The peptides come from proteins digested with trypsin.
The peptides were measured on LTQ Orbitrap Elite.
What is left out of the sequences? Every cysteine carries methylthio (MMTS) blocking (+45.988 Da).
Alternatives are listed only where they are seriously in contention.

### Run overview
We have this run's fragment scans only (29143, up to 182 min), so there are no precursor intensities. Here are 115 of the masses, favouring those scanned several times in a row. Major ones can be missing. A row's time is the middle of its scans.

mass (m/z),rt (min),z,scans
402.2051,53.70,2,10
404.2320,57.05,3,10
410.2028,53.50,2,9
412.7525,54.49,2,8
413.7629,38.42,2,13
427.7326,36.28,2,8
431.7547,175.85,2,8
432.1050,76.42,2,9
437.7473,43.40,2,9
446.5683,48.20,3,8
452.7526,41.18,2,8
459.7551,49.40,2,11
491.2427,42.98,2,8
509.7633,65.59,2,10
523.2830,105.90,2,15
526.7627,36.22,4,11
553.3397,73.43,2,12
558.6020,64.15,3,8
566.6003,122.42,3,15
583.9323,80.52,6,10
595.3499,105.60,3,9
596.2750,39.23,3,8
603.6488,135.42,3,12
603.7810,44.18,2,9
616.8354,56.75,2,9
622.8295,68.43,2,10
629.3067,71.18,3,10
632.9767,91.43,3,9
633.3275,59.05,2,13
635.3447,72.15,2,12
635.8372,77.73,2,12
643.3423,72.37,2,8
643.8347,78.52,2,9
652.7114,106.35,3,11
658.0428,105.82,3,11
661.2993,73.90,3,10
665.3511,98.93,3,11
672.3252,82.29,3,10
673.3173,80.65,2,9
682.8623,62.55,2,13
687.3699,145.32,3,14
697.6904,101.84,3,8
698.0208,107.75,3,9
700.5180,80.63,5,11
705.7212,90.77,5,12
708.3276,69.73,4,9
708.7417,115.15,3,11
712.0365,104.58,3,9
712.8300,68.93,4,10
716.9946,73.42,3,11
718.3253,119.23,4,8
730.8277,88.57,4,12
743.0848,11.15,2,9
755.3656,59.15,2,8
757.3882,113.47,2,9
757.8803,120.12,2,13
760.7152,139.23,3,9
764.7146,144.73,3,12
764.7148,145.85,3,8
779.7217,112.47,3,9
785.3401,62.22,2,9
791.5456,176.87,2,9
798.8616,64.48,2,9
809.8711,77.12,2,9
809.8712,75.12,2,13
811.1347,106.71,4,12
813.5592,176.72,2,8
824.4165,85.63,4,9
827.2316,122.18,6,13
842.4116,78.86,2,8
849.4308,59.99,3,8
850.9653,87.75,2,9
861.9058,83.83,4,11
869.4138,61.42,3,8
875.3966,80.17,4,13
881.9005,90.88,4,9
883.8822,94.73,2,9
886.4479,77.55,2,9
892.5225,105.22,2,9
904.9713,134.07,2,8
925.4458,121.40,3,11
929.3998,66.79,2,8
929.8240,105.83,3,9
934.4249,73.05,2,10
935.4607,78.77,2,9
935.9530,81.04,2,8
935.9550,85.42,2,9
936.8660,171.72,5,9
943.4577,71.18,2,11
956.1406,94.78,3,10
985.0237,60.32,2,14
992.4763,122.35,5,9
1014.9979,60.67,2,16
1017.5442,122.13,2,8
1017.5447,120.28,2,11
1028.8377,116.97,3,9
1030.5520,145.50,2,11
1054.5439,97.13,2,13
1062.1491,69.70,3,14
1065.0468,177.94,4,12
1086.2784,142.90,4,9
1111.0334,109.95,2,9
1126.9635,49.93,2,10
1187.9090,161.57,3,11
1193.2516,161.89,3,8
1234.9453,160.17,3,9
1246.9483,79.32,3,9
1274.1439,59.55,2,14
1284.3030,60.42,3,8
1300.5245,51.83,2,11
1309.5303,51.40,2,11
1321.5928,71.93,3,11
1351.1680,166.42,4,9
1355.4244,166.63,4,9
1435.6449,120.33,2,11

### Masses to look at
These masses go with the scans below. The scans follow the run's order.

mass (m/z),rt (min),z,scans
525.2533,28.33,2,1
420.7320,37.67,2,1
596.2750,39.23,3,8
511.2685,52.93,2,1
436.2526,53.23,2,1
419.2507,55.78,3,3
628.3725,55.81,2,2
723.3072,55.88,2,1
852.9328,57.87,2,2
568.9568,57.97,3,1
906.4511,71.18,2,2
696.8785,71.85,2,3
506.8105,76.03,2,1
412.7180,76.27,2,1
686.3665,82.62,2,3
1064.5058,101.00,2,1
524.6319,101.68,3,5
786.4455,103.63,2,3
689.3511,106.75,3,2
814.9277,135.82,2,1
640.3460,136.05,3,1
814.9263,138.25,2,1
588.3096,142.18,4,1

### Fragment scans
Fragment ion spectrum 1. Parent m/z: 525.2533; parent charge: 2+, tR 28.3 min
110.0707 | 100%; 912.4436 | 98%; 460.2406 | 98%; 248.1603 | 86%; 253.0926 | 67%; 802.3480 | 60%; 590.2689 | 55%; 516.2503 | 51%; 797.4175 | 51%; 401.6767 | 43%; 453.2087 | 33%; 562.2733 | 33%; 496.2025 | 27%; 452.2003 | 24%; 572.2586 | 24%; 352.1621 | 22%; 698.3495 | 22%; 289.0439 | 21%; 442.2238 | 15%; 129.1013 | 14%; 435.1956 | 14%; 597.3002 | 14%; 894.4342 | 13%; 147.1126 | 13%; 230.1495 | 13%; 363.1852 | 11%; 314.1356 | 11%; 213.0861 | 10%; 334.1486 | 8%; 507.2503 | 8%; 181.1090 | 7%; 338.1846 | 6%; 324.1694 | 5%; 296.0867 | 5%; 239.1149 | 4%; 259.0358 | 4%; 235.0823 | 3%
Fragment matches: y(1) +K (147.1126) | y(2) +T (248.1603) | y(3) +D (363.1852) | y(4) +P (460.2406) | y(5) +H (597.3002) | y(6) +T (698.3495) | y(7) +V (797.4175) | y(8) +D (912.4436) | b(2) +HD (253.0926) | b(3) +V (352.1621) | b(4) +T (453.2087) | b(5) +H (590.2689) | b(7) +PD (802.3480) | b(7)(2+) (401.6767) | b(8)(2+) +T (452.2003) | y(1)-18 (129.1013) | y(2)-18 (230.1495) | y(4)-18 (442.2238) | y(8)-18 (894.4342) | b(2)-18 (235.0823) | b(3)-18 (334.1486) | b(4)-18 (435.1956) | b(5)-18 (572.2586) | a(3) (324.1694) | a(5) (562.2733) | p-18(2+) (516.2503) | int(PD) (213.0861) | int(TH) (239.1149) | int(PDT) (314.1356) | int(VTH) (338.1846) | Imm-H (110.0707)
Best match: HDVTHPDTK
Chance of being right: 99%

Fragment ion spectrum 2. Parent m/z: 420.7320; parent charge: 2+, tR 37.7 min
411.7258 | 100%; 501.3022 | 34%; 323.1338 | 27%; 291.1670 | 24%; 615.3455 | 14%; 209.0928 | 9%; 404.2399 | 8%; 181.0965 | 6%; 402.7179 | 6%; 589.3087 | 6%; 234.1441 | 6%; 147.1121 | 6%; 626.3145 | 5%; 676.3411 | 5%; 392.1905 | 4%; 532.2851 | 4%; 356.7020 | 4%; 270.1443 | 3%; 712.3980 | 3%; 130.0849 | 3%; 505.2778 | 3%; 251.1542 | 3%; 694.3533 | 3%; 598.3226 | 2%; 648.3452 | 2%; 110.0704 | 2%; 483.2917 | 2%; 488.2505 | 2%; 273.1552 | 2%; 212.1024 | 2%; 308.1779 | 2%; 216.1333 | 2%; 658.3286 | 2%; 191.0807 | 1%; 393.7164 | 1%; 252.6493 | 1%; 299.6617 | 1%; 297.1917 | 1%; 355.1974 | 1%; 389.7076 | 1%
Fragment matches: y(1) +K (147.1121) | y(2) +S (234.1441) | y(3) +G (291.1670) | y(5) +PL (501.3022) | y(5)(2+) (251.1542) | y(6) +N (615.3455) | y(6)(2+) (308.1779) | y(7) +P (712.3980) | y(7)(2+) (356.7020) | b(7) (694.3533) | y(1)-17 (130.0849) | y(2)-18 (216.1333) | y(3)-18 (273.1552) | y(5)-18 (483.2917) | y(6)-17 (598.3226) | y(6)-17(2+) (299.6617) | b(2)-17 (209.0928) | b(3)-17 (323.1338) | b(5)-18 (532.2851) | b(6)-18 (589.3087) | b(7)-18 (676.3411) | p-18(2+) (411.7258) | int(PN) (212.1024) | int(PLGS) (355.1974)
Best match: QPNPLGSK
Chance of being right: 99%

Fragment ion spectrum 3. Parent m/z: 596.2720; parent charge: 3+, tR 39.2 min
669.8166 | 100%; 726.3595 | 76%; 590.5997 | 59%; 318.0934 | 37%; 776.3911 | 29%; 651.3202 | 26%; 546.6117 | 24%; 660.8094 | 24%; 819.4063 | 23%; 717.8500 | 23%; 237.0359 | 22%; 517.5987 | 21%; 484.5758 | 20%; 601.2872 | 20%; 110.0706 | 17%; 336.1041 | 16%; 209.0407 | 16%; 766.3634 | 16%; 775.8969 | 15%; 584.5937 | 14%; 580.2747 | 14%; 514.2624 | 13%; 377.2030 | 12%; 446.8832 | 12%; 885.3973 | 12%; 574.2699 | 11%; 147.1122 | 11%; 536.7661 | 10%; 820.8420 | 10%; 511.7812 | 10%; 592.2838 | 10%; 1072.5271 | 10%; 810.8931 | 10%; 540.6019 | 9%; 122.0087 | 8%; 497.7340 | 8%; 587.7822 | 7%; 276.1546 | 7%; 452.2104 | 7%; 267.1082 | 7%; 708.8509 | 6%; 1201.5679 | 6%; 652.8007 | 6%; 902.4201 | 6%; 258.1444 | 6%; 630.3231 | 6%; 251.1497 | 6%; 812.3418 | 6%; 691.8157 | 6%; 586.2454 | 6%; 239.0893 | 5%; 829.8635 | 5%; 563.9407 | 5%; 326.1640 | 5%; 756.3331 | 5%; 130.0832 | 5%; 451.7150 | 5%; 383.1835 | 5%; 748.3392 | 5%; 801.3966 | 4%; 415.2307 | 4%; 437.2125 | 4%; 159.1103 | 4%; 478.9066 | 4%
Fragment matches: y(1) +K (147.1122) | y(2) +E (276.1546) | y(3) +T (377.2030) | y(4) +H (514.2624) | y(5) +H (651.3202) | y(5)(2+) (326.1640) | y(6)(2+) +N (383.1835) | y(7) +H (902.4201) | y(7)(2+) (451.7150) | y(9) +GL (1072.5271) | y(9)(2+) (536.7661) | y(10) +E (1201.5679) | y(10)(2+) (601.2872) | y(11)(2+) +H (669.8166) | y(12)(2+) +L (726.3595) | y(12)(3+) (484.5758) | y(13)(2+) +V (775.8969) | y(13)(3+) (517.5987) | y(14)(2+) +S (819.4063) | y(14)(3+) (546.6117) | b(2) +CS (237.0359) | b(3) +V (336.1041) | b(5) +LH (586.2454) | b(8) +EGL (885.3973) | b(13)(2+) (756.3331) | y(2)-18 (258.1444) | y(6)-17 (748.3392) | y(10)-18(2+) (592.2838) | y(11)-18(2+) (660.8094) | y(12)-17(2+) (717.8500) | y(14)-17(2+) (810.8931) | b(3)-18 (318.0934) | b(14)-17(2+) (812.3418) | a(1) (122.0087) | a(2) (209.0407) | p-17(3+) (590.5997) | int(LH) (251.1497) | int(HE) (267.1082) | int(LHEG) (437.2125) | Imm-H (110.0706)
Best match: CSVLHEGLHNHHTEK
Chance of being right: 90%

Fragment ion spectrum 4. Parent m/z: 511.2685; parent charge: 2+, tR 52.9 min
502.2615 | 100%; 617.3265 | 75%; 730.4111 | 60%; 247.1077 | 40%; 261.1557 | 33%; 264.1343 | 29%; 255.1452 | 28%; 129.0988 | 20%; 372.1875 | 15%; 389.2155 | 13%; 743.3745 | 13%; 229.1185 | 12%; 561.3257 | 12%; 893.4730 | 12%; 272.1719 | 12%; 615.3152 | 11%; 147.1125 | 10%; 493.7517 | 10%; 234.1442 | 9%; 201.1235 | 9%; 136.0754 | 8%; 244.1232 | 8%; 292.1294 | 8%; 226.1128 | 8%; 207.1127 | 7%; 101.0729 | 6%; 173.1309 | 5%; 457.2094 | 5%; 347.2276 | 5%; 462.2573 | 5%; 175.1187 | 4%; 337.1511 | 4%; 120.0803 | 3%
Fragment matches: y(1) +K (147.1125) | y(2) +N (261.1557) | y(3) +Q (389.2155) | y(5) +DL (617.3265) | y(6) +L (730.4111) | y(7) +Y (893.4730) | b(2) +QY (292.1294) | y(3)-17 (372.1875) | b(5)-18 (615.3152) | b(6)-18 (743.3745) | a(1) (101.0729) | a(2) (264.1343) | p-18(2+) (502.2615) | int(LD-28) (201.1235) | int(LD) (229.1185) | Imm-Y (136.0754)
Best match: QYLDLQNK
Chance of being right: 95%

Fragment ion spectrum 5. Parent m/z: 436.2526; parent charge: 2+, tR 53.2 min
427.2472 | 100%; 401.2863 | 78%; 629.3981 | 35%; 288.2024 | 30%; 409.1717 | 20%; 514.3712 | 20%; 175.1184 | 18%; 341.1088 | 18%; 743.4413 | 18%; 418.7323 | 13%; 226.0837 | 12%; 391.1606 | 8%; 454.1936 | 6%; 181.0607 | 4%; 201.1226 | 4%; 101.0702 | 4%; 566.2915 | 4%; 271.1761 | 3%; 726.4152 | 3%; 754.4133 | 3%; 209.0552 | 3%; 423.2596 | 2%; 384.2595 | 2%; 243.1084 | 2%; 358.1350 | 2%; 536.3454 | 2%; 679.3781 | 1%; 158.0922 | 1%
Fragment matches: y(1) +R (175.1184) | y(2) +L (288.2024) | y(3) +L (401.2863) | y(4) +I (514.3712) | y(5) +D (629.3981) | y(6) +N (743.4413) | b(2) +QN (243.1084) | b(3) +D (358.1350) | y(1)-17 (158.0922) | y(2)-17 (271.1761) | y(3)-17 (384.2595) | y(6)-17 (726.4152) | b(2)-17 (226.0837) | b(3)-17 (341.1088) | b(4)-17 (454.1936) | b(5)-18 (566.2915) | b(6)-18 (679.3781) | a(1) (101.0702) | p-18(2+) (427.2472)
Best match: QNDILLR
Chance of being right: 99%

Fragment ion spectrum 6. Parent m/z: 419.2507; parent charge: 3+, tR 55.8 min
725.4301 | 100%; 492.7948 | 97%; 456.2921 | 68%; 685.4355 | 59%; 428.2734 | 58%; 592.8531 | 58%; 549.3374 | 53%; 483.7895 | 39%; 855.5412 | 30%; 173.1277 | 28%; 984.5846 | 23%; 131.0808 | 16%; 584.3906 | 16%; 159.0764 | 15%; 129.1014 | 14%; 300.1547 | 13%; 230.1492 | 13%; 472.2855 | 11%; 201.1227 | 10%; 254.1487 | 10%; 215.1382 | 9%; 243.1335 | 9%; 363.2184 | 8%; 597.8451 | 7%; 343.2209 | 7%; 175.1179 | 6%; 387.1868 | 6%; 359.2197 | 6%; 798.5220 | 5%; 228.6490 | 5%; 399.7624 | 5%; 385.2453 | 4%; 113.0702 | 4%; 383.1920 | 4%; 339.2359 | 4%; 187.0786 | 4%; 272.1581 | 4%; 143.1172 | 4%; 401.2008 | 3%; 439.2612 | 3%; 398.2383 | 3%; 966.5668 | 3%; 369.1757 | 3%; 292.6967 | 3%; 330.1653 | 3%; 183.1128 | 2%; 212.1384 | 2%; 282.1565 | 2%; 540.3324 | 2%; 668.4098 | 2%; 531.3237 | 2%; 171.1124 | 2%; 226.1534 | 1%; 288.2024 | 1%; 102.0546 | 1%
Fragment matches: y(1) +R (175.1179) | y(2) +I (288.2024) | y(4) +PA (456.2921) | y(4)(2+) (228.6490) | y(5) +K (584.3906) | y(5)(2+) (292.6967) | y(6) +T (685.4355) | y(6)(2+) (343.2209) | y(7) +I (798.5220) | y(7)(2+) (399.7624) | y(8) +G (855.5412) | y(8)(2+) (428.2734) | y(9) +E (984.5846) | y(9)(2+) (492.7948) | y(10)(2+) +I (549.3374) | y(11)(2+) +S (592.8531) | b(2) +AS (159.0764) | b(3) +I (272.1581) | b(4) +E (401.2008) | y(4)-17 (439.2612) | y(6)-17 (668.4098) | y(9)-18 (966.5668) | y(9)-18(2+) (483.7895) | y(10)-18(2+) (540.3324) | b(3)-18 (254.1487) | b(4)-18 (383.1920) | a(2) (131.0808) | int(GI-28) (143.1172) | int(GI) (171.1124) | int(SI-28) (173.1277) | int(SI-18) (183.1128) | int(SI) (201.1227) | int(TK-18) (212.1384) | int(IT) (215.1382) | int(KP) (226.1534) | int(TK) (230.1492) | int(IE) (243.1335) | int(IEG) (300.1547) | int(SIE) (330.1653) | int(SIEG) (387.1868) | int(TKPA) (398.2383) | Imm-E (102.0546)
Best match: ASIEGITKPAIR
Chance of being right: 99%

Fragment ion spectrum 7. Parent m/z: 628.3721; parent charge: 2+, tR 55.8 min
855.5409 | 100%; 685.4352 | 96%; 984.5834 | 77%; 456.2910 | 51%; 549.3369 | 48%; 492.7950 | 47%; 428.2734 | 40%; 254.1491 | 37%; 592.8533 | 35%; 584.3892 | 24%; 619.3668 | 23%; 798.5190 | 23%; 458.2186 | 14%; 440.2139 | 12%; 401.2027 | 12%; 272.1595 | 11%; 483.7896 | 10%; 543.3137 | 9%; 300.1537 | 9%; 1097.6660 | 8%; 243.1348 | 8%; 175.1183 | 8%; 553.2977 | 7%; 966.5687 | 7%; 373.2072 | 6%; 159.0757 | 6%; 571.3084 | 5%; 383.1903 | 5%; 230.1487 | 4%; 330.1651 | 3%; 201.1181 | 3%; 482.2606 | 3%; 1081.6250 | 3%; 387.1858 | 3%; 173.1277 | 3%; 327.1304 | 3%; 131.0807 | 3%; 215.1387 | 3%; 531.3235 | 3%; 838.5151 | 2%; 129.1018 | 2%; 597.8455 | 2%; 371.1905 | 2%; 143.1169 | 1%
The same neutral mass as scan 6, in a different charge state and at about the same time. Shared peaks include that scan's y(6), y(7), y(8), y(8)(2+), y(9), y(9)(2+), y(10)(2+) and y(11)(2+).
Fragment matches: y(1) +R (175.1183) | y(4) +PAI (456.2910) | y(5) +K (584.3892) | y(6) +T (685.4352) | y(7) +I (798.5190) | y(8) +G (855.5409) | y(8)(2+) (428.2734) | y(9) +E (984.5834) | y(9)(2+) (492.7950) | y(10) +I (1097.6660) | y(10)(2+) (549.3369) | y(11)(2+) +S (592.8533) | b(2) +AS (159.0757) | b(3) +I (272.1595) | b(4) +E (401.2027) | b(6) +GI (571.3084) | b(11) (1081.6250) | y(8)-17 (838.5151) | y(9)-18 (966.5687) | y(9)-18(2+) (483.7896) | b(3)-18 (254.1491) | b(4)-18 (383.1903) | b(5)-18 (440.2139) | b(6)-18 (553.2977) | a(2) (131.0807) | a(4) (373.2072) | a(6) (543.3137) | p-18(2+) (619.3668) | int(IT) (215.1387) | int(TK) (230.1487) | int(IE) (243.1348) | int(IEG) (300.1537) | int(SIE) (330.1651) | int(SIEG) (387.1858)
Best match: ASIEGITKPAIR
Chance of being right: 99%

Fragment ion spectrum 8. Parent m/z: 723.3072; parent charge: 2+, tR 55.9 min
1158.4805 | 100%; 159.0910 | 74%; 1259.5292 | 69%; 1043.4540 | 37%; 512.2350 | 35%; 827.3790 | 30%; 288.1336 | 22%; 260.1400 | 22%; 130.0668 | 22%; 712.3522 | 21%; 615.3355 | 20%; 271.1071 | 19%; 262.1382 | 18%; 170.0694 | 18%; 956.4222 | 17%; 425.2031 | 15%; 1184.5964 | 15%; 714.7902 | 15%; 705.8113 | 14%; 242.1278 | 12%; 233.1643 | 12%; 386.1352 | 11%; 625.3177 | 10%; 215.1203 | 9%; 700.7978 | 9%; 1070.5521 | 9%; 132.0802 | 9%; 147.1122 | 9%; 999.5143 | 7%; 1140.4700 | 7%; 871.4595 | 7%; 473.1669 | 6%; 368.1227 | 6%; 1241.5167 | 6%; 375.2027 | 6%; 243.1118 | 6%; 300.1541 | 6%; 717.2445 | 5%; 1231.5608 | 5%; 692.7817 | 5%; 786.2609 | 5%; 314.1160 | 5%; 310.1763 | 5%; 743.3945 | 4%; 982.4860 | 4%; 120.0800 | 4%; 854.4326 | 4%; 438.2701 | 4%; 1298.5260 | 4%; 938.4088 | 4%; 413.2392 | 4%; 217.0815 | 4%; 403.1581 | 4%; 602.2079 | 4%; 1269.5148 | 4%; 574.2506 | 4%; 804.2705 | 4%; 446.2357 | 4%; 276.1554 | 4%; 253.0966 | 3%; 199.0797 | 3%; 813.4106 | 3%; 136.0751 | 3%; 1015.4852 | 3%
Fragment matches: y(1) +K (147.1122) | y(2) +D (262.1382) | y(3) +Y (425.2031) | y(4) +S (512.2350) | y(5) +L (625.3177) | y(6) +S (712.3522) | y(7) +D (827.3790) | y(8) +E (956.4222) | y(9) +S (1043.4540) | y(10) +D (1158.4805) | y(11) +T (1259.5292) | b(2) +WT (288.1336) | b(3) +D (403.1581) | y(8)-18 (938.4088) | y(10)-18 (1140.4700) | y(11)-18 (1241.5167) | a(2) (260.1400) | p-17(2+) (714.7902) | int(TD) (217.0815) | Imm-Y (136.0751) | Imm-W (159.0910)
Best match: WTDSEDSLSYDK
Chance of being right: 99%

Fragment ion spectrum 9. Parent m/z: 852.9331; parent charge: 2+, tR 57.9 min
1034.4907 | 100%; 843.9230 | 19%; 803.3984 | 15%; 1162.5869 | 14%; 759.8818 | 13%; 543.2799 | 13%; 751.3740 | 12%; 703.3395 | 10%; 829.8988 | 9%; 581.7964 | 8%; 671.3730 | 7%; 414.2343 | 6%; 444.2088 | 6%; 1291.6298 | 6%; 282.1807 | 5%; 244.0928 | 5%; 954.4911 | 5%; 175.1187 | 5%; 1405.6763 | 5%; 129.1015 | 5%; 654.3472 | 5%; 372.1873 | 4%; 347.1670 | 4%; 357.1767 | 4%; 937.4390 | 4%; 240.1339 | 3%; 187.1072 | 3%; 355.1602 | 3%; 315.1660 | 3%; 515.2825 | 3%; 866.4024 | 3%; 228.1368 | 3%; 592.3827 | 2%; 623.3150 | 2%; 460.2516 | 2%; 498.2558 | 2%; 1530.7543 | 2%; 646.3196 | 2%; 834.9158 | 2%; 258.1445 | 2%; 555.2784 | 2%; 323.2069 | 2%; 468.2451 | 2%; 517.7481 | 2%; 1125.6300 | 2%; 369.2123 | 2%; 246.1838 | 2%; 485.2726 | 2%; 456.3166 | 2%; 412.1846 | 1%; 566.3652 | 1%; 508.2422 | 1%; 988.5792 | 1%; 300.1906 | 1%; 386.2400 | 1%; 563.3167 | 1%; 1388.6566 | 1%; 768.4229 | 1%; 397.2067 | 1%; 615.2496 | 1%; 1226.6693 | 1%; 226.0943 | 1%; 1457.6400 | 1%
Fragment matches: y(1) +R (175.1187) | y(3) +GD (347.1670) | y(4) +L (460.2516) | y(8) (937.4390) | y(9) +P (1034.4907) | y(9)(2+) (517.7481) | y(10) +K (1162.5869) | y(10)(2+) (581.7964) | y(11) +E (1291.6298) | y(11)(2+) (646.3196) | y(12) +N (1405.6763) | y(12)(2+) (703.3395) | y(13)(2+) +L (759.8818) | y(14)(2+) +S (803.3984) | b(2) +VS (187.1072) | b(3) +L (300.1906) | b(4) +N (414.2343) | b(5) +E (543.2799) | b(6) +K (671.3730) | b(7) +P (768.4229) | b(11)(2+) (623.3150) | b(14) +LGD (1530.7543) | y(12)-17 (1388.6566) | y(13)-17(2+) (751.3740) | b(3)-18 (282.1807) | b(4)-17 (397.2067) | b(6)-17 (654.3472) | a(4) (386.2400) | a(5) (515.2825) | p-18(2+) (843.9230) | int(LN) (228.1368) | int(EK-18) (240.1339) | int(NE) (244.0928) | int(EK) (258.1445) | int(SLN) (315.1660) | int(LNE) (357.1767) | int(NEK) (372.1873) | int(SLNE) (444.2088) | int(LNEK) (485.2726)
Best match: VSLNEKPSDQFLGDR
Chance of being right: 99%

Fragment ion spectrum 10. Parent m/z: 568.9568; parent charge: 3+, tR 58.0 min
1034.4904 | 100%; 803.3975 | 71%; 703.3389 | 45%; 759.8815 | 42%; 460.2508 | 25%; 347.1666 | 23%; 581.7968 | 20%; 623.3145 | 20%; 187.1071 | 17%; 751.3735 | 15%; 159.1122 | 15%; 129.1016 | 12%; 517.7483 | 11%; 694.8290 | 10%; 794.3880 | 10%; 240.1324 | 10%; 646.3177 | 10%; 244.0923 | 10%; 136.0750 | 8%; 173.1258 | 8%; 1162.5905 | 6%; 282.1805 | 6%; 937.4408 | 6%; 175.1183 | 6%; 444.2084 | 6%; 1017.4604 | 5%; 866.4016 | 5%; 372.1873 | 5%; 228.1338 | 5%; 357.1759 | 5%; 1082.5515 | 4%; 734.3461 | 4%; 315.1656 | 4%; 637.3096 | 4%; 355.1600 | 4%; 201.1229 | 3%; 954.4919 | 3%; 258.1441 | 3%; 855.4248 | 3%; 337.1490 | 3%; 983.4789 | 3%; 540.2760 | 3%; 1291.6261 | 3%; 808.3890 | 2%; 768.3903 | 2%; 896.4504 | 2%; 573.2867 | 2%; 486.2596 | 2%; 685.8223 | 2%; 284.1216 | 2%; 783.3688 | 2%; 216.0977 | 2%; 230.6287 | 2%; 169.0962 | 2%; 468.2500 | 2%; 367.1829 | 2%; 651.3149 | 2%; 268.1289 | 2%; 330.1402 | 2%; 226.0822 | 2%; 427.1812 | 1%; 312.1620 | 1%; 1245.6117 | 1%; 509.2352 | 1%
Same neutral mass as scan 9, in a different charge state and at about the same time. Shared peaks include that scan's y(9)(2+), y(10), y(10)(2+), y(11), y(11)(2+), y(12)(2+), y(13)(2+) and y(14)(2+).
Fragment matches: y(1) +R (175.1183) | y(3) +GD (347.1666) | y(4) +L (460.2508) | y(4)(2+) (230.6287) | y(8) (937.4408) | y(9) +P (1034.4904) | y(9)(2+) (517.7483) | y(10) +K (1162.5905) | y(10)(2+) (581.7968) | y(11) +E (1291.6261) | y(11)(2+) (646.3177) | y(12)(2+) +N (703.3389) | y(13)(2+) +L (759.8815) | y(14)(2+) +S (803.3975) | b(2) +VS (187.1071) | b(11) (1245.6117) | b(11)(2+) (623.3145) | y(3)-17 (330.1402) | y(9)-17 (1017.4604) | y(9)-17(2+) (509.2352) | y(10)-17(2+) (573.2867) | y(11)-18(2+) (637.3096) | y(12)-17(2+) (694.8290) | y(13)-17(2+) (751.3735) | y(14)-18(2+) (794.3880) | b(2)-18 (169.0962) | b(3)-18 (282.1805) | a(2) (159.1122) | int(SL) (201.1229) | int(NE-28) (216.0977) | int(NE-18) (226.0822) | int(LN) (228.1338) | int(EK-18) (240.1324) | int(NE) (244.0923) | int(EK) (258.1441) | int(SLN) (315.1656) | int(LNE) (357.1759) | int(NEK) (372.1873) | int(SLNE) (444.2084)
Best match: VSLNEKPSDQFLGDR
Chance of being right: 99%

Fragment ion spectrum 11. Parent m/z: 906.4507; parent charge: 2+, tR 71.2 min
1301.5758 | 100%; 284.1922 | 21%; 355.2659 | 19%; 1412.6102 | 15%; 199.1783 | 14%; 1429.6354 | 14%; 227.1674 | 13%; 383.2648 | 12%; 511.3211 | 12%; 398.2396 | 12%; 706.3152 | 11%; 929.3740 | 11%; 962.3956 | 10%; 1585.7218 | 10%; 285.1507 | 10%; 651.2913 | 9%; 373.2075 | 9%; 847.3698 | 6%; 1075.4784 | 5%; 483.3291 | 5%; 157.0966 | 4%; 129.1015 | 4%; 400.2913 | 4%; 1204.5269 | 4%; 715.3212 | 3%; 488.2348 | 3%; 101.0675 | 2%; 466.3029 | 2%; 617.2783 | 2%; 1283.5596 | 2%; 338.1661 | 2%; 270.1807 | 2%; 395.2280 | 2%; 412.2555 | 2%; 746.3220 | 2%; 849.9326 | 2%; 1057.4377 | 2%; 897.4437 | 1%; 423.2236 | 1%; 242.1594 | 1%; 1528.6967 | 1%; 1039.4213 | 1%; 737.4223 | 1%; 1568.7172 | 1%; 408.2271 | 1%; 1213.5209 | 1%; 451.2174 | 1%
Fragment matches: y(3) +PEK (373.2075) | y(4) +D (488.2348) | y(5) +E (617.2783) | y(6) +E (746.3220) | y(7) +T (847.3698) | y(8) +D (962.3956) | y(9) +I (1075.4784) | y(10) +E (1204.5269) | y(11) +P (1301.5758) | y(11)(2+) (651.2913) | y(12) +Q (1429.6354) | y(12)(2+) (715.3212) | y(13) +V (1528.6967) | y(14) +G (1585.7218) | b(4) (383.2648) | b(5) +Q (511.3211) | b(7) +PE (737.4223) | y(1)-18 (129.1015) | y(11)-18 (1283.5596) | y(12)-17 (1412.6102) | y(12)-18(2+) (706.3152) | a(2) (199.1783) | a(5) (483.3291) | p-18(2+) (897.4437) | int(GV) (157.0966) | int(IGV) (270.1807) | int(IGVQ) (398.2396)
Best match: LIGVQPEIDTEEDPEK
Chance of being right: 99%

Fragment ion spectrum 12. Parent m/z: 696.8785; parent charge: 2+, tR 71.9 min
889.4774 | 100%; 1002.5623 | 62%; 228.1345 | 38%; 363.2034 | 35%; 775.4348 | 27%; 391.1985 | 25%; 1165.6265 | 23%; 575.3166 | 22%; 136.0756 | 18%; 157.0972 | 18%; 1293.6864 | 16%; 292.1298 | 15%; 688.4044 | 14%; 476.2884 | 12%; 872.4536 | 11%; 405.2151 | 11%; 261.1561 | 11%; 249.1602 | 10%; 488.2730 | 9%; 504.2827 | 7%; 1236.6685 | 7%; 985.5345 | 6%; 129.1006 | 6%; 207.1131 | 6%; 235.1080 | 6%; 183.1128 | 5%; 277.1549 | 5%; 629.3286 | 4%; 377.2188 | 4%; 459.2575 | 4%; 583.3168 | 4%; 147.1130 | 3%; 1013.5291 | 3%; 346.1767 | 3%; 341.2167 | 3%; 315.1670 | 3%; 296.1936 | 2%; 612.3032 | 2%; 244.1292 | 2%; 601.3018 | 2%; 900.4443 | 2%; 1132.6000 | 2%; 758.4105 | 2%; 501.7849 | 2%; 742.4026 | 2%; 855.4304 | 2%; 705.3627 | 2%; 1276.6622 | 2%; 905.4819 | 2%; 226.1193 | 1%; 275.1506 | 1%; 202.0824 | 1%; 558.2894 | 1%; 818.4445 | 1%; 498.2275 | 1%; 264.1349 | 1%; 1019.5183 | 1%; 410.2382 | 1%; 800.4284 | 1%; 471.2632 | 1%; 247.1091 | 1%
Fragment matches: y(1) +K[GG] (261.1561) | y(8) (889.4774) | y(9) +I (1002.5623) | y(9)(2+) (501.7849) | y(10) +Y (1165.6265) | y(10)(2+) (583.3168) | y(11) +A (1236.6685) | y(12) +G (1293.6864) | b(2) +VG (157.0972) | b(3) +A (228.1345) | b(4) +Y (391.1985) | b(5) +I (504.2827) | b(12) (1132.6000) | y(1)-17 (244.1292) | y(5)-17 (629.3286) | y(8)-17 (872.4536) | y(9)-17 (985.5345) | y(12)-17 (1276.6622) | b(12)-17(2+) (558.2894) | a(2) (129.1006) | a(4) (363.2034) | a(5) (476.2884) | int(AY-28) (207.1131) | int(AY) (235.1080) | int(YI-28) (249.1602) | int(YI) (277.1549) | int(GAY) (292.1298) | int(GAYI) (405.2151) | Imm-Y (136.0756)
Best match: VGAYIGSVDAAKK[GG]
Chance of being right: 40%
Lower-ranked matches: VGAYIGSVDAAK[GG]K, probability 40%; VGAYIGSVADAK[GG]K, probability 5%

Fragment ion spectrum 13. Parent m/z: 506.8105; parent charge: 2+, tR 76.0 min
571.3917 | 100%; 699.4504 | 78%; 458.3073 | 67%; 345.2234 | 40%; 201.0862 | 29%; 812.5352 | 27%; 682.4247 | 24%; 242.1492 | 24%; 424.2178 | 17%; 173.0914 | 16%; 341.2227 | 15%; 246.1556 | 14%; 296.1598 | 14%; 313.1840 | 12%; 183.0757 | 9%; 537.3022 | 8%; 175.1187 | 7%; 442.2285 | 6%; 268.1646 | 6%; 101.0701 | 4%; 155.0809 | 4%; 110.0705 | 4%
Fragment matches: y(1) +R (175.1187) | y(2) +A (246.1556) | y(3) +V (345.2234) | y(4) +I (458.3073) | y(5) +L (571.3917) | y(6) +Q (699.4504) | y(7) +L (812.5352) | b(2) +EA (201.0862) | b(4) +LQ (442.2285) | y(6)-17 (682.4247) | b(2)-18 (183.0757) | b(3)-18 (296.1598) | b(4)-18 (424.2178) | b(5)-18 (537.3022) | a(2) (173.0914) | int(LQ) (242.1492) | int(ALQ) (313.1840) | Imm-Q (101.0701)
Best match: EALQLIVAR
Chance of being right: 99%

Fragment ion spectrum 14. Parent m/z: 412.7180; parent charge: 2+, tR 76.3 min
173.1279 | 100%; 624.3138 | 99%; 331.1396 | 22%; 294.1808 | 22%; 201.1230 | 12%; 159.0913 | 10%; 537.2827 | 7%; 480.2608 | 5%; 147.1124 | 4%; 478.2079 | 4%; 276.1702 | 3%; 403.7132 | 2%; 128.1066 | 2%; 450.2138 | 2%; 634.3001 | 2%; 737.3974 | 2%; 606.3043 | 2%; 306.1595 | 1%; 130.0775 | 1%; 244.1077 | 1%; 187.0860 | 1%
Fragment matches: y(1) +K (147.1124) | y(2) +F (294.1808) | y(3) +W (480.2608) | y(4) +G (537.2827) | y(5) +S (624.3138) | y(6) +I (737.3974) | b(2) +SI (201.1230) | y(2)-18 (276.1702) | y(5)-18 (606.3043) | a(2) (173.1279) | p-18(2+) (403.7132) | int(GW) (244.1077) | int(SGW) (331.1396) | int(SGWF) (478.2079) | Imm-W (159.0913)
Best match: SISGWFK
Chance of being right: 50%
Lower-ranked matches: SLSGWFK, probability 50%
The sequence fits with Ile and with Leu.

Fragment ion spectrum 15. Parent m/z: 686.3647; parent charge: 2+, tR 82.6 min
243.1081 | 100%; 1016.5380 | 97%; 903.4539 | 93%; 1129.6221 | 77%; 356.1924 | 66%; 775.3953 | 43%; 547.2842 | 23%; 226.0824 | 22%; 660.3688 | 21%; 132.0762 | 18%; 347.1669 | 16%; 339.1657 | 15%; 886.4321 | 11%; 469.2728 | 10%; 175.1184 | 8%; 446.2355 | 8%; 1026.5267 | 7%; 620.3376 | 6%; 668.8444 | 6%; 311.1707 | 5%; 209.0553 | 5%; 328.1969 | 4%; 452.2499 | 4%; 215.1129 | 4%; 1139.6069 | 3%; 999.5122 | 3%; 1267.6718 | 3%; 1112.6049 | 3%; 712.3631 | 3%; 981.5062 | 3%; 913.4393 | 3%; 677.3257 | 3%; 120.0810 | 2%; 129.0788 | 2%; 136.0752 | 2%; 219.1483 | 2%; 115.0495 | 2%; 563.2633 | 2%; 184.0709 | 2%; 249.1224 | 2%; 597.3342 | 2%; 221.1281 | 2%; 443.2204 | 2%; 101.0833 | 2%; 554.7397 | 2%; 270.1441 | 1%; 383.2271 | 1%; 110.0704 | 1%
Fragment matches: nothing assigned
Best match: not identified

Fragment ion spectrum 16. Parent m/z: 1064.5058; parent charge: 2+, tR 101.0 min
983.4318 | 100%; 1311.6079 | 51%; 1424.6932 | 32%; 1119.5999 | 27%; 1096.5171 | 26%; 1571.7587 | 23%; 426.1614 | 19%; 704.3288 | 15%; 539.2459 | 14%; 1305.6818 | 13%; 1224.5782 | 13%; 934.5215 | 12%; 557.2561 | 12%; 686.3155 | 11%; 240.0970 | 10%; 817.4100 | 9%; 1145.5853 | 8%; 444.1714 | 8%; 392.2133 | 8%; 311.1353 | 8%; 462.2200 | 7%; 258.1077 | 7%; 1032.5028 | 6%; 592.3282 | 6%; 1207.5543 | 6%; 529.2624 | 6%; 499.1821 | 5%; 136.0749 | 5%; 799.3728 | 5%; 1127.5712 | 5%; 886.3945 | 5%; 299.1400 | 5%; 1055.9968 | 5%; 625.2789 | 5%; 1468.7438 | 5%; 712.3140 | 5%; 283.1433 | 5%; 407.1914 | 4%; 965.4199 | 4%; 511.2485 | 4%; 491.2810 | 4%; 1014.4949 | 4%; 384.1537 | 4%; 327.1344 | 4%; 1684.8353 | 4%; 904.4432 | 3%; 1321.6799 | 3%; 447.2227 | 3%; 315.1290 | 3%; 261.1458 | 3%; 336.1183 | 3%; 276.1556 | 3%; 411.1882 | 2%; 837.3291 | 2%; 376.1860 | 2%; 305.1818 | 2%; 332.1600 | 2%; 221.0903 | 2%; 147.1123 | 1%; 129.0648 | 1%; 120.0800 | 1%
Fragment matches: y(1) +K (147.1123) | y(2) +E (276.1556) | y(4) +GE (462.2200) | y(5) +Y (625.2789) | y(6) +S (712.3140) | y(9) +PSS (983.4318) | y(10) +L (1096.5171) | y(11) +Q (1224.5782) | y(12) +S (1311.6079) | y(13) +L (1424.6932) | y(14) +F (1571.7587) | y(15) +L (1684.8353) | b(2) +EQ (258.1077) | b(4) +AD (444.1714) | b(5) +L (557.2561) | b(6) +F (704.3288) | b(7) +L (817.4100) | b(8) +S (904.4432) | b(9) +Q (1032.5028) | b(10) +L (1145.5853) | y(9)-18 (965.4199) | y(11)-17 (1207.5543) | b(2)-18 (240.0970) | b(3)-18 (311.1353) | b(4)-18 (426.1614) | b(5)-18 (539.2459) | b(6)-18 (686.3155) | b(9)-18 (1014.4949) | b(10)-18 (1127.5712) | a(5) (529.2624) | p-17(2+) (1055.9968) | int(YG) (221.0903) | int(QAD) (315.1290) | int(DLF) (376.1860) | int(ADLF) (447.2227) | Imm-F (120.0800) | Imm-Y (136.0749)
Best match: EQADLFLSQLPSSSYGEEK
Chance of being right: 99%

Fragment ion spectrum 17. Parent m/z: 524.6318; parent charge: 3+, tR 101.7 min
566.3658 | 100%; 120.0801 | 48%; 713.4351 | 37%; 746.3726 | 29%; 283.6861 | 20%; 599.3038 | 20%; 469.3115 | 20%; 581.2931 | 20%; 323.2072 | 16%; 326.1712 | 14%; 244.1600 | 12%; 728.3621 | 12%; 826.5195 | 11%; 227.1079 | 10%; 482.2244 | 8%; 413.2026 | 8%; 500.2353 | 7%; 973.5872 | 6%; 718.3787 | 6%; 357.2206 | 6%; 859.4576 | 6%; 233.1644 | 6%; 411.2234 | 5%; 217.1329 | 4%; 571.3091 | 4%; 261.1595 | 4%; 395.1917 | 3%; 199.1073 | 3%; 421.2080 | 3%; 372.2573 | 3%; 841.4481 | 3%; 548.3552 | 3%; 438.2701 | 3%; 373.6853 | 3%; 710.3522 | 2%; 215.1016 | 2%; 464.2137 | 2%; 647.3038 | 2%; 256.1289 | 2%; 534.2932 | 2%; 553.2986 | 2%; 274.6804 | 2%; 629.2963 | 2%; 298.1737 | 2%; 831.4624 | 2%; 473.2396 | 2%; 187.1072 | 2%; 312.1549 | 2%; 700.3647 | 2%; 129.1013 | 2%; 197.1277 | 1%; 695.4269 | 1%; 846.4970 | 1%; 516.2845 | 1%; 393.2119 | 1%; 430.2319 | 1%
Fragment matches: y(7) (713.4351) | y(7)(2+) (357.2206) | y(8) +L (826.5195) | y(9) +F (973.5872) | b(6) (599.3038) | b(7) +F (746.3726) | b(8) +L (859.4576) | y(1)-18 (129.1013) | y(2)-17 (187.1072) | b(3)-18 (312.1549) | b(4)-18 (413.2026) | b(6)-18 (581.2931) | b(7)-18 (728.3621) | b(8)-18 (841.4481) | a(6) (571.3091) | a(7) (718.3787) | a(8) (831.4624) | int(PV) (197.1277) | int(TP) (199.1073) | int(FL-28) (233.1644) | int(FL) (261.1595) | Imm-F (120.0801)
Best match: SLETPAFLAKNPVGK
Chance of being right: 60%

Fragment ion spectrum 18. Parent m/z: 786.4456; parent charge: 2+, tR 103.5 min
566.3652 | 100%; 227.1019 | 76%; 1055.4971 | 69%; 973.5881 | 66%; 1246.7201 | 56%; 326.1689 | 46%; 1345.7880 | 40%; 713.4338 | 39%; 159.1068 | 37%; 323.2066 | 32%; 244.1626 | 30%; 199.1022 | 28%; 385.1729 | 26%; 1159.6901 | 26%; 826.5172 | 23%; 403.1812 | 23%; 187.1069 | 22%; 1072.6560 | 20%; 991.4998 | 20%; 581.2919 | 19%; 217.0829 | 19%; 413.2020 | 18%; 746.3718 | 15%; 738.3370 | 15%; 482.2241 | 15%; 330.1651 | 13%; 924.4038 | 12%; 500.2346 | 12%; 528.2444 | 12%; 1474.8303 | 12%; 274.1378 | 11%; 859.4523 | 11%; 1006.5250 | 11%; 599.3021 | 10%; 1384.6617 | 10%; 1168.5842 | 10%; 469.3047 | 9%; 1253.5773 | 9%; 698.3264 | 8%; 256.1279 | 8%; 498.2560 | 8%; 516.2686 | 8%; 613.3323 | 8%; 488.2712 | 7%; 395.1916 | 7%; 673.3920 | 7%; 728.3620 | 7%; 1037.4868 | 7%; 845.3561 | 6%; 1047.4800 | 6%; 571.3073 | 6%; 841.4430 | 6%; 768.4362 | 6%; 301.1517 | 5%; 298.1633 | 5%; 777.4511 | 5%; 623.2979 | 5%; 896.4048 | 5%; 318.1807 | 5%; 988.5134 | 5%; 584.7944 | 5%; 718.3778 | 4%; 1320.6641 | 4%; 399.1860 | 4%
Fragment matches: y(7) (713.4338) | y(8) +L (826.5172) | y(9) +F (973.5881) | b(3) +SLE (330.1651) | b(6) +TPA (599.3021) | b(7) +F (746.3718) | b(8) +L (859.4523) | y(2)-17 (187.1069) | b(4)-18 (413.2020) | b(6)-18 (581.2919) | b(7)-18 (728.3620) | b(8)-18 (841.4430) | a(6) (571.3073) | a(7) (718.3778) | p-18(2+) (777.4511) | int(ETPA) (399.1860)
Best match: SLETPAFLAKNPVGK
Chance of being right: 90%

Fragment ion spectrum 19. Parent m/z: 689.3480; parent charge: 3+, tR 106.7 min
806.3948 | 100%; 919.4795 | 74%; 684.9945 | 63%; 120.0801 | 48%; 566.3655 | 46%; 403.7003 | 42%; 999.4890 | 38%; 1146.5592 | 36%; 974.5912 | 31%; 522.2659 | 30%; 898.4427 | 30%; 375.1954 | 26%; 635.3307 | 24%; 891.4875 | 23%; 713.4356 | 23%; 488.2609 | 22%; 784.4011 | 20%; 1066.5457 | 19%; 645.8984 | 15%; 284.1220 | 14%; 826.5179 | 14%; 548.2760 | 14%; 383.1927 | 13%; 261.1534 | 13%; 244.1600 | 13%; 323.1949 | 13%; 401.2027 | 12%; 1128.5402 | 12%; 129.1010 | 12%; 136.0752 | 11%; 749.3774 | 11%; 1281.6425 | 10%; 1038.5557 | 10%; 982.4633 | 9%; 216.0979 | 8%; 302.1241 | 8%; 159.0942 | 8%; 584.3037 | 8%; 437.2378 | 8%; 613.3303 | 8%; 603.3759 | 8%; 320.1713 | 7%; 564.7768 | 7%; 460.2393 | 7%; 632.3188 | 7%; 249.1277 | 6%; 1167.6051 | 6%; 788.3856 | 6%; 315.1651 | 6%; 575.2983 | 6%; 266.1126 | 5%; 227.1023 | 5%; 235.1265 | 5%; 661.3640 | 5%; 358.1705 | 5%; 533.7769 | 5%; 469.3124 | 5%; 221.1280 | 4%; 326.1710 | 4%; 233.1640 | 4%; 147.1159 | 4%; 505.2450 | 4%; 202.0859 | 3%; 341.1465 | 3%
Fragment matches: y(2) +NK (261.1534) | y(3) +N (375.1954) | y(4) +F (522.2659) | y(6) +VY (784.4011) | y(7) +N (898.4427) | y(8) +T (999.4890) | y(9) +F (1146.5592) | b(2) +RY (320.1713) | b(4) +PA (488.2609) | b(5) +F (635.3307) | b(6) +N (749.3774) | b(7) +G (806.3948) | b(7)(2+) (403.7003) | b(8) +L (919.4795) | b(8)(2+) (460.2393) | b(9) +F (1066.5457) | b(9)(2+) (533.7769) | b(10) +T (1167.6051) | b(10)(2+) (584.3037) | b(11) +N (1281.6425) | y(1)-18 (129.1010) | y(3)-17 (358.1705) | y(4)-17 (505.2450) | y(8)-17 (982.4633) | y(9)-18 (1128.5402) | y(9)-18(2+) (564.7768) | b(7)-18 (788.3856) | b(10)-18(2+) (575.2983) | b(11)-18(2+) (632.3188) | a(8) (891.4875) | a(9) (1038.5557) | int(TN) (216.0979) | int(TNV) (315.1651) | Imm-F (120.0801) | Imm-Y (136.0752)
Best match: RYPAFNGLFTNVYFNNK via the M+1 peak
Chance of being right: 90%

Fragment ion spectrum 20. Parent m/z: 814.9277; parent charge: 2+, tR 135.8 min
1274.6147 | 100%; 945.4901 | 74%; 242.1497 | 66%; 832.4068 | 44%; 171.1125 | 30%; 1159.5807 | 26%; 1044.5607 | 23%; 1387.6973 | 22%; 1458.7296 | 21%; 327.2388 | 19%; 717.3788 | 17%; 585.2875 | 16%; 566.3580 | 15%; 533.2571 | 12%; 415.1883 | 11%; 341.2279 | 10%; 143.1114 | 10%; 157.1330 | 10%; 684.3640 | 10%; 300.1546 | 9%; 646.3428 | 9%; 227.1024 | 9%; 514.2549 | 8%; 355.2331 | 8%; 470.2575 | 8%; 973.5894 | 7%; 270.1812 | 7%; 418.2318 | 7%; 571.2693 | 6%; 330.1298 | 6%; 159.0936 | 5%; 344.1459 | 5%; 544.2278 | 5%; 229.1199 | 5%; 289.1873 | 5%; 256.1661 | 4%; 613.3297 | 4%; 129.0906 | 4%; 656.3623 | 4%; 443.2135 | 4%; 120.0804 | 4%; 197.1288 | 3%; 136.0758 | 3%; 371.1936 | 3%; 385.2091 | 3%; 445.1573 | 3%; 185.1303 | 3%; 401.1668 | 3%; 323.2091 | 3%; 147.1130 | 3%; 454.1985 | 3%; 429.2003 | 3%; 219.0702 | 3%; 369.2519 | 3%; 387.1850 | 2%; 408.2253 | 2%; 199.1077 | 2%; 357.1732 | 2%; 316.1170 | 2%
Fragment matches: y(1) +K (147.1130) | y(3) +AA (289.1873) | y(4) +E (418.2318) | y(5) +D (533.2571) | y(6) +I (646.3428) | y(7) +A (717.3788) | y(8) +D (832.4068) | y(9) +I (945.4901) | y(10) +V (1044.5607) | y(11) +D (1159.5807) | y(12) +D (1274.6147) | y(13) +I (1387.6973) | y(14) +A (1458.7296) | b(2) +VA (171.1125) | b(3) +A (242.1497) | b(4) +I (355.2331) | b(5) +D (470.2575) | b(6) +D (585.2875) | b(7) +V (684.3640) | a(4) (327.2388) | a(7) (656.3623) | int(AI-28) (157.1330) | int(AI) (185.1303) | int(ID) (229.1199) | int(AAI) (256.1661) | int(AID) (300.1546) | int(DEA) (316.1170) | int(DDV) (330.1298) | int(IDD) (344.1459) | int(AAID) (371.1936) | int(AIDE) (429.2003) | int(IDDV) (443.2135)
Best match: VAAIDDVIDAIDEAAK
Chance of being right: 90%

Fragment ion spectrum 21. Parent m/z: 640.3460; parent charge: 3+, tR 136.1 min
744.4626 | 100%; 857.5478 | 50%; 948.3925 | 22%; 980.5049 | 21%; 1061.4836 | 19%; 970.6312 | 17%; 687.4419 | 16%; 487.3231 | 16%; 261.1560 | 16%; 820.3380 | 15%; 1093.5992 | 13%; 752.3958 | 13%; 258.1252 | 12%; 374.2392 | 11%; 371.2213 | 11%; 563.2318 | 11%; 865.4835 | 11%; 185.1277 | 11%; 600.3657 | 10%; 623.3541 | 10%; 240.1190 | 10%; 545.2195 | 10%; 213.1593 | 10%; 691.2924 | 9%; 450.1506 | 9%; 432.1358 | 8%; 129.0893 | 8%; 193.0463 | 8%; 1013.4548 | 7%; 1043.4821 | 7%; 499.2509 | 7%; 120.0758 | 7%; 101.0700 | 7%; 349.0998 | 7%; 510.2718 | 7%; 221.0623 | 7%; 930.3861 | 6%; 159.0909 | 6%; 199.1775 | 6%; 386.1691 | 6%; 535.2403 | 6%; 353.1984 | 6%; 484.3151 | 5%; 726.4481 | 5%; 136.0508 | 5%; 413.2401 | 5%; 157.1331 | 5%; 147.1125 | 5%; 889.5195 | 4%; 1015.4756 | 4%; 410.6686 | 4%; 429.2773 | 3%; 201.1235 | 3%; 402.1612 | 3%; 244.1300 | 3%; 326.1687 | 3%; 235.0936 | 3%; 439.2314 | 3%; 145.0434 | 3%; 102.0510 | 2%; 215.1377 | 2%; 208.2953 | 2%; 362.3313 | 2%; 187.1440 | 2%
Fragment matches: y(1) +K (147.1125) | y(2) +N (261.1560) | y(3) +L (374.2392) | y(4) +L (487.3231) | y(6) +SI (687.4419) | y(7) +G (744.4626) | y(8) +I (857.5478) | y(8)(2+) (429.2773) | y(9) +L (970.6312) | b(3) +ACQ (349.0998) | b(4) +T (450.1506) | b(5) +L (563.2318) | b(6) +Q (691.2924) | b(7) +E (820.3380) | b(8) +Q (948.3925) | b(9) +L (1061.4836) | y(2)-17 (244.1300) | y(7)-18 (726.4481) | b(4)-18 (432.1358) | b(5)-18 (545.2195) | b(8)-18 (930.3861) | a(2) (193.0463) | a(5) (535.2403) | int(TL-28) (187.1440) | int(SI) (201.1235) | int(TL) (215.1377) | int(QEQ) (386.1691) | int(LQEQ) (499.2509) | Imm-Q (101.0700)
Best match: ACQTLQEQLIGSILLNK via the M+1 peak
Chance of being right: 99%

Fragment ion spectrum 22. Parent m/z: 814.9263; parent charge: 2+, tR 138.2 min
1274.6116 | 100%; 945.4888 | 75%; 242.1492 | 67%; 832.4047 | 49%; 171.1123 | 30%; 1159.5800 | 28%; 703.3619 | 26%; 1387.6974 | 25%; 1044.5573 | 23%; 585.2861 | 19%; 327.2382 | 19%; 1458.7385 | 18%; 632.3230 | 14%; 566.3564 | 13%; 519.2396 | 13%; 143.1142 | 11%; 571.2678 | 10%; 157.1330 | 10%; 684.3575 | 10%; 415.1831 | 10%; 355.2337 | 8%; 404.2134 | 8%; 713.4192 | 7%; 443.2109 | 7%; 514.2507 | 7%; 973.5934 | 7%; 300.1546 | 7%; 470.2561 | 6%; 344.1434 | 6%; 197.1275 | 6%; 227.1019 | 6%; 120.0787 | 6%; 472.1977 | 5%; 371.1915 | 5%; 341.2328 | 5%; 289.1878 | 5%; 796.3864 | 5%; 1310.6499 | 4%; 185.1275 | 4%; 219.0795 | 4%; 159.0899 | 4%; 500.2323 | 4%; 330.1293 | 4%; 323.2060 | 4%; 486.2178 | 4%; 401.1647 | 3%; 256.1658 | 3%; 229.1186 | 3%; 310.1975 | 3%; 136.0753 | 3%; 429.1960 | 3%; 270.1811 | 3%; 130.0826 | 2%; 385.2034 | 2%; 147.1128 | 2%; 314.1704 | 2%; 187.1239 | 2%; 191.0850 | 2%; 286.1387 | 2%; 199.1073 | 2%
The same precursor as scan 20, but 2 min later. The peaks in common include that scan's y(3), y(8), y(9), y(10), y(11), y(12), y(13) and y(14).
Fragment matches: y(1) +K (147.1128) | y(3) +AA (289.1878) | y(8) (832.4047) | y(9) +I (945.4888) | y(10) +V (1044.5573) | y(11) +D (1159.5800) | y(12) +D (1274.6116) | y(13) +I (1387.6974) | y(14) +A (1458.7385) | b(2) +VA (171.1123) | b(3) +A (242.1492) | b(4) +I (355.2337) | b(5) +D (470.2561) | b(6) +D (585.2861) | b(7) +V (684.3575) | a(4) (327.2382) | int(AI-28) (157.1330) | int(AI) (185.1275) | int(ID) (229.1186) | int(AAI) (256.1658) | int(AID) (300.1546) | int(DDV) (330.1293) | int(IDD) (344.1434) | int(AAID) (371.1915) | int(AIDD) (415.1831) | int(AIDE) (429.1960) | int(IDDV) (443.2109)
Best match: VAAIDDVIDAIDEAAK
Chance of being right: 98%

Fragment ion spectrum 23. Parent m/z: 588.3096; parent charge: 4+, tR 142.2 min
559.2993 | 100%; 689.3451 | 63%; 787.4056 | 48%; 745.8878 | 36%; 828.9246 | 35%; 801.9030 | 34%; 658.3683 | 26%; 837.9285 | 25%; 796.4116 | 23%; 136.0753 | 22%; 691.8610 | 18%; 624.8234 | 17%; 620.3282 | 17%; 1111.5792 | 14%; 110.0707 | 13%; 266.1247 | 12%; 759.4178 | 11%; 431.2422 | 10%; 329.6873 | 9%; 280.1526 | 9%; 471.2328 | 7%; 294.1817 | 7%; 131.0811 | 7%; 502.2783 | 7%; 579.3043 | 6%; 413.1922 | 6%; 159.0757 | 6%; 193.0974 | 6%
Fragment matches: y(2) +FK (294.1817) | y(3) +H (431.2422) | y(4) +A (502.2783) | y(5) +G (559.2993) | y(5)(2+) (280.1526) | y(6) +V (658.3683) | y(6)(2+) (329.6873) | y(7) +T (759.4178) | y(11)(2+) (620.3282) | b(4) (471.2328) | b(10) (1111.5792) | b(11)(2+) +H (624.8234) | b(12)(2+) +E (689.3451) | b(13)(2+) +I (745.8878) | b(14)(2+) +T (796.4116) | b(14)-18(2+) (787.4056) | b(15)-18(2+) (837.9285) | a(2) (193.0974) | int(GAH) (266.1247) | int(GAHF) (413.1922) | Imm-H (110.0707) | Imm-Y (136.0753)
Best match: YGIHGIEDLIHEITTVGAHFK
Chance of being right: 99%

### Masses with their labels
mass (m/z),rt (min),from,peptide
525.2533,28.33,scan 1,HDVTHPDTK
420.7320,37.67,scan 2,QPNPLGSK
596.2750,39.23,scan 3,CSVLHEGLHNHHTEK
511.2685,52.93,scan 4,QYLDLQNK
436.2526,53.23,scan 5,QNDILLR
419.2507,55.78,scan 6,ASIEGITKPAIR
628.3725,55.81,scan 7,ASIEGITKPAIR
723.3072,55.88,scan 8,WTDSEDSLSYDK
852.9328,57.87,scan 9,VSLNEKPSDQFLGDR
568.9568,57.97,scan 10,VSLNEKPSDQFLGDR
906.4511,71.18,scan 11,LIGVQPEIDTEEDPEK
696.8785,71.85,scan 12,VGAYIGSVDAAKK[GG] (only a guess)
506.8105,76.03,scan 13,EALQLIVAR
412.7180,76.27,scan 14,SISGWFK (I or L uncertain)
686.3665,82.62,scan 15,unknown
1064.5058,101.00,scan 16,EQADLFLSQLPSSSYGEEK
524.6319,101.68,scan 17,SLETPAFLAKNPVGK (uncertain)
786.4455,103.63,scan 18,SLETPAFLAKNPVGK
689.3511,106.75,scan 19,RYPAFNGLFTNVYFNNK via the M+1 peak
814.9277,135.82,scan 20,VAAIDDVIDAIDEAAK
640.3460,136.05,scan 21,ACQTLQEQLIGSILLNK via the M+1 peak
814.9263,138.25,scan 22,VAAIDDVIDAIDEAAK
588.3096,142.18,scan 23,YGIHGIEDLIHEITTVGAHFK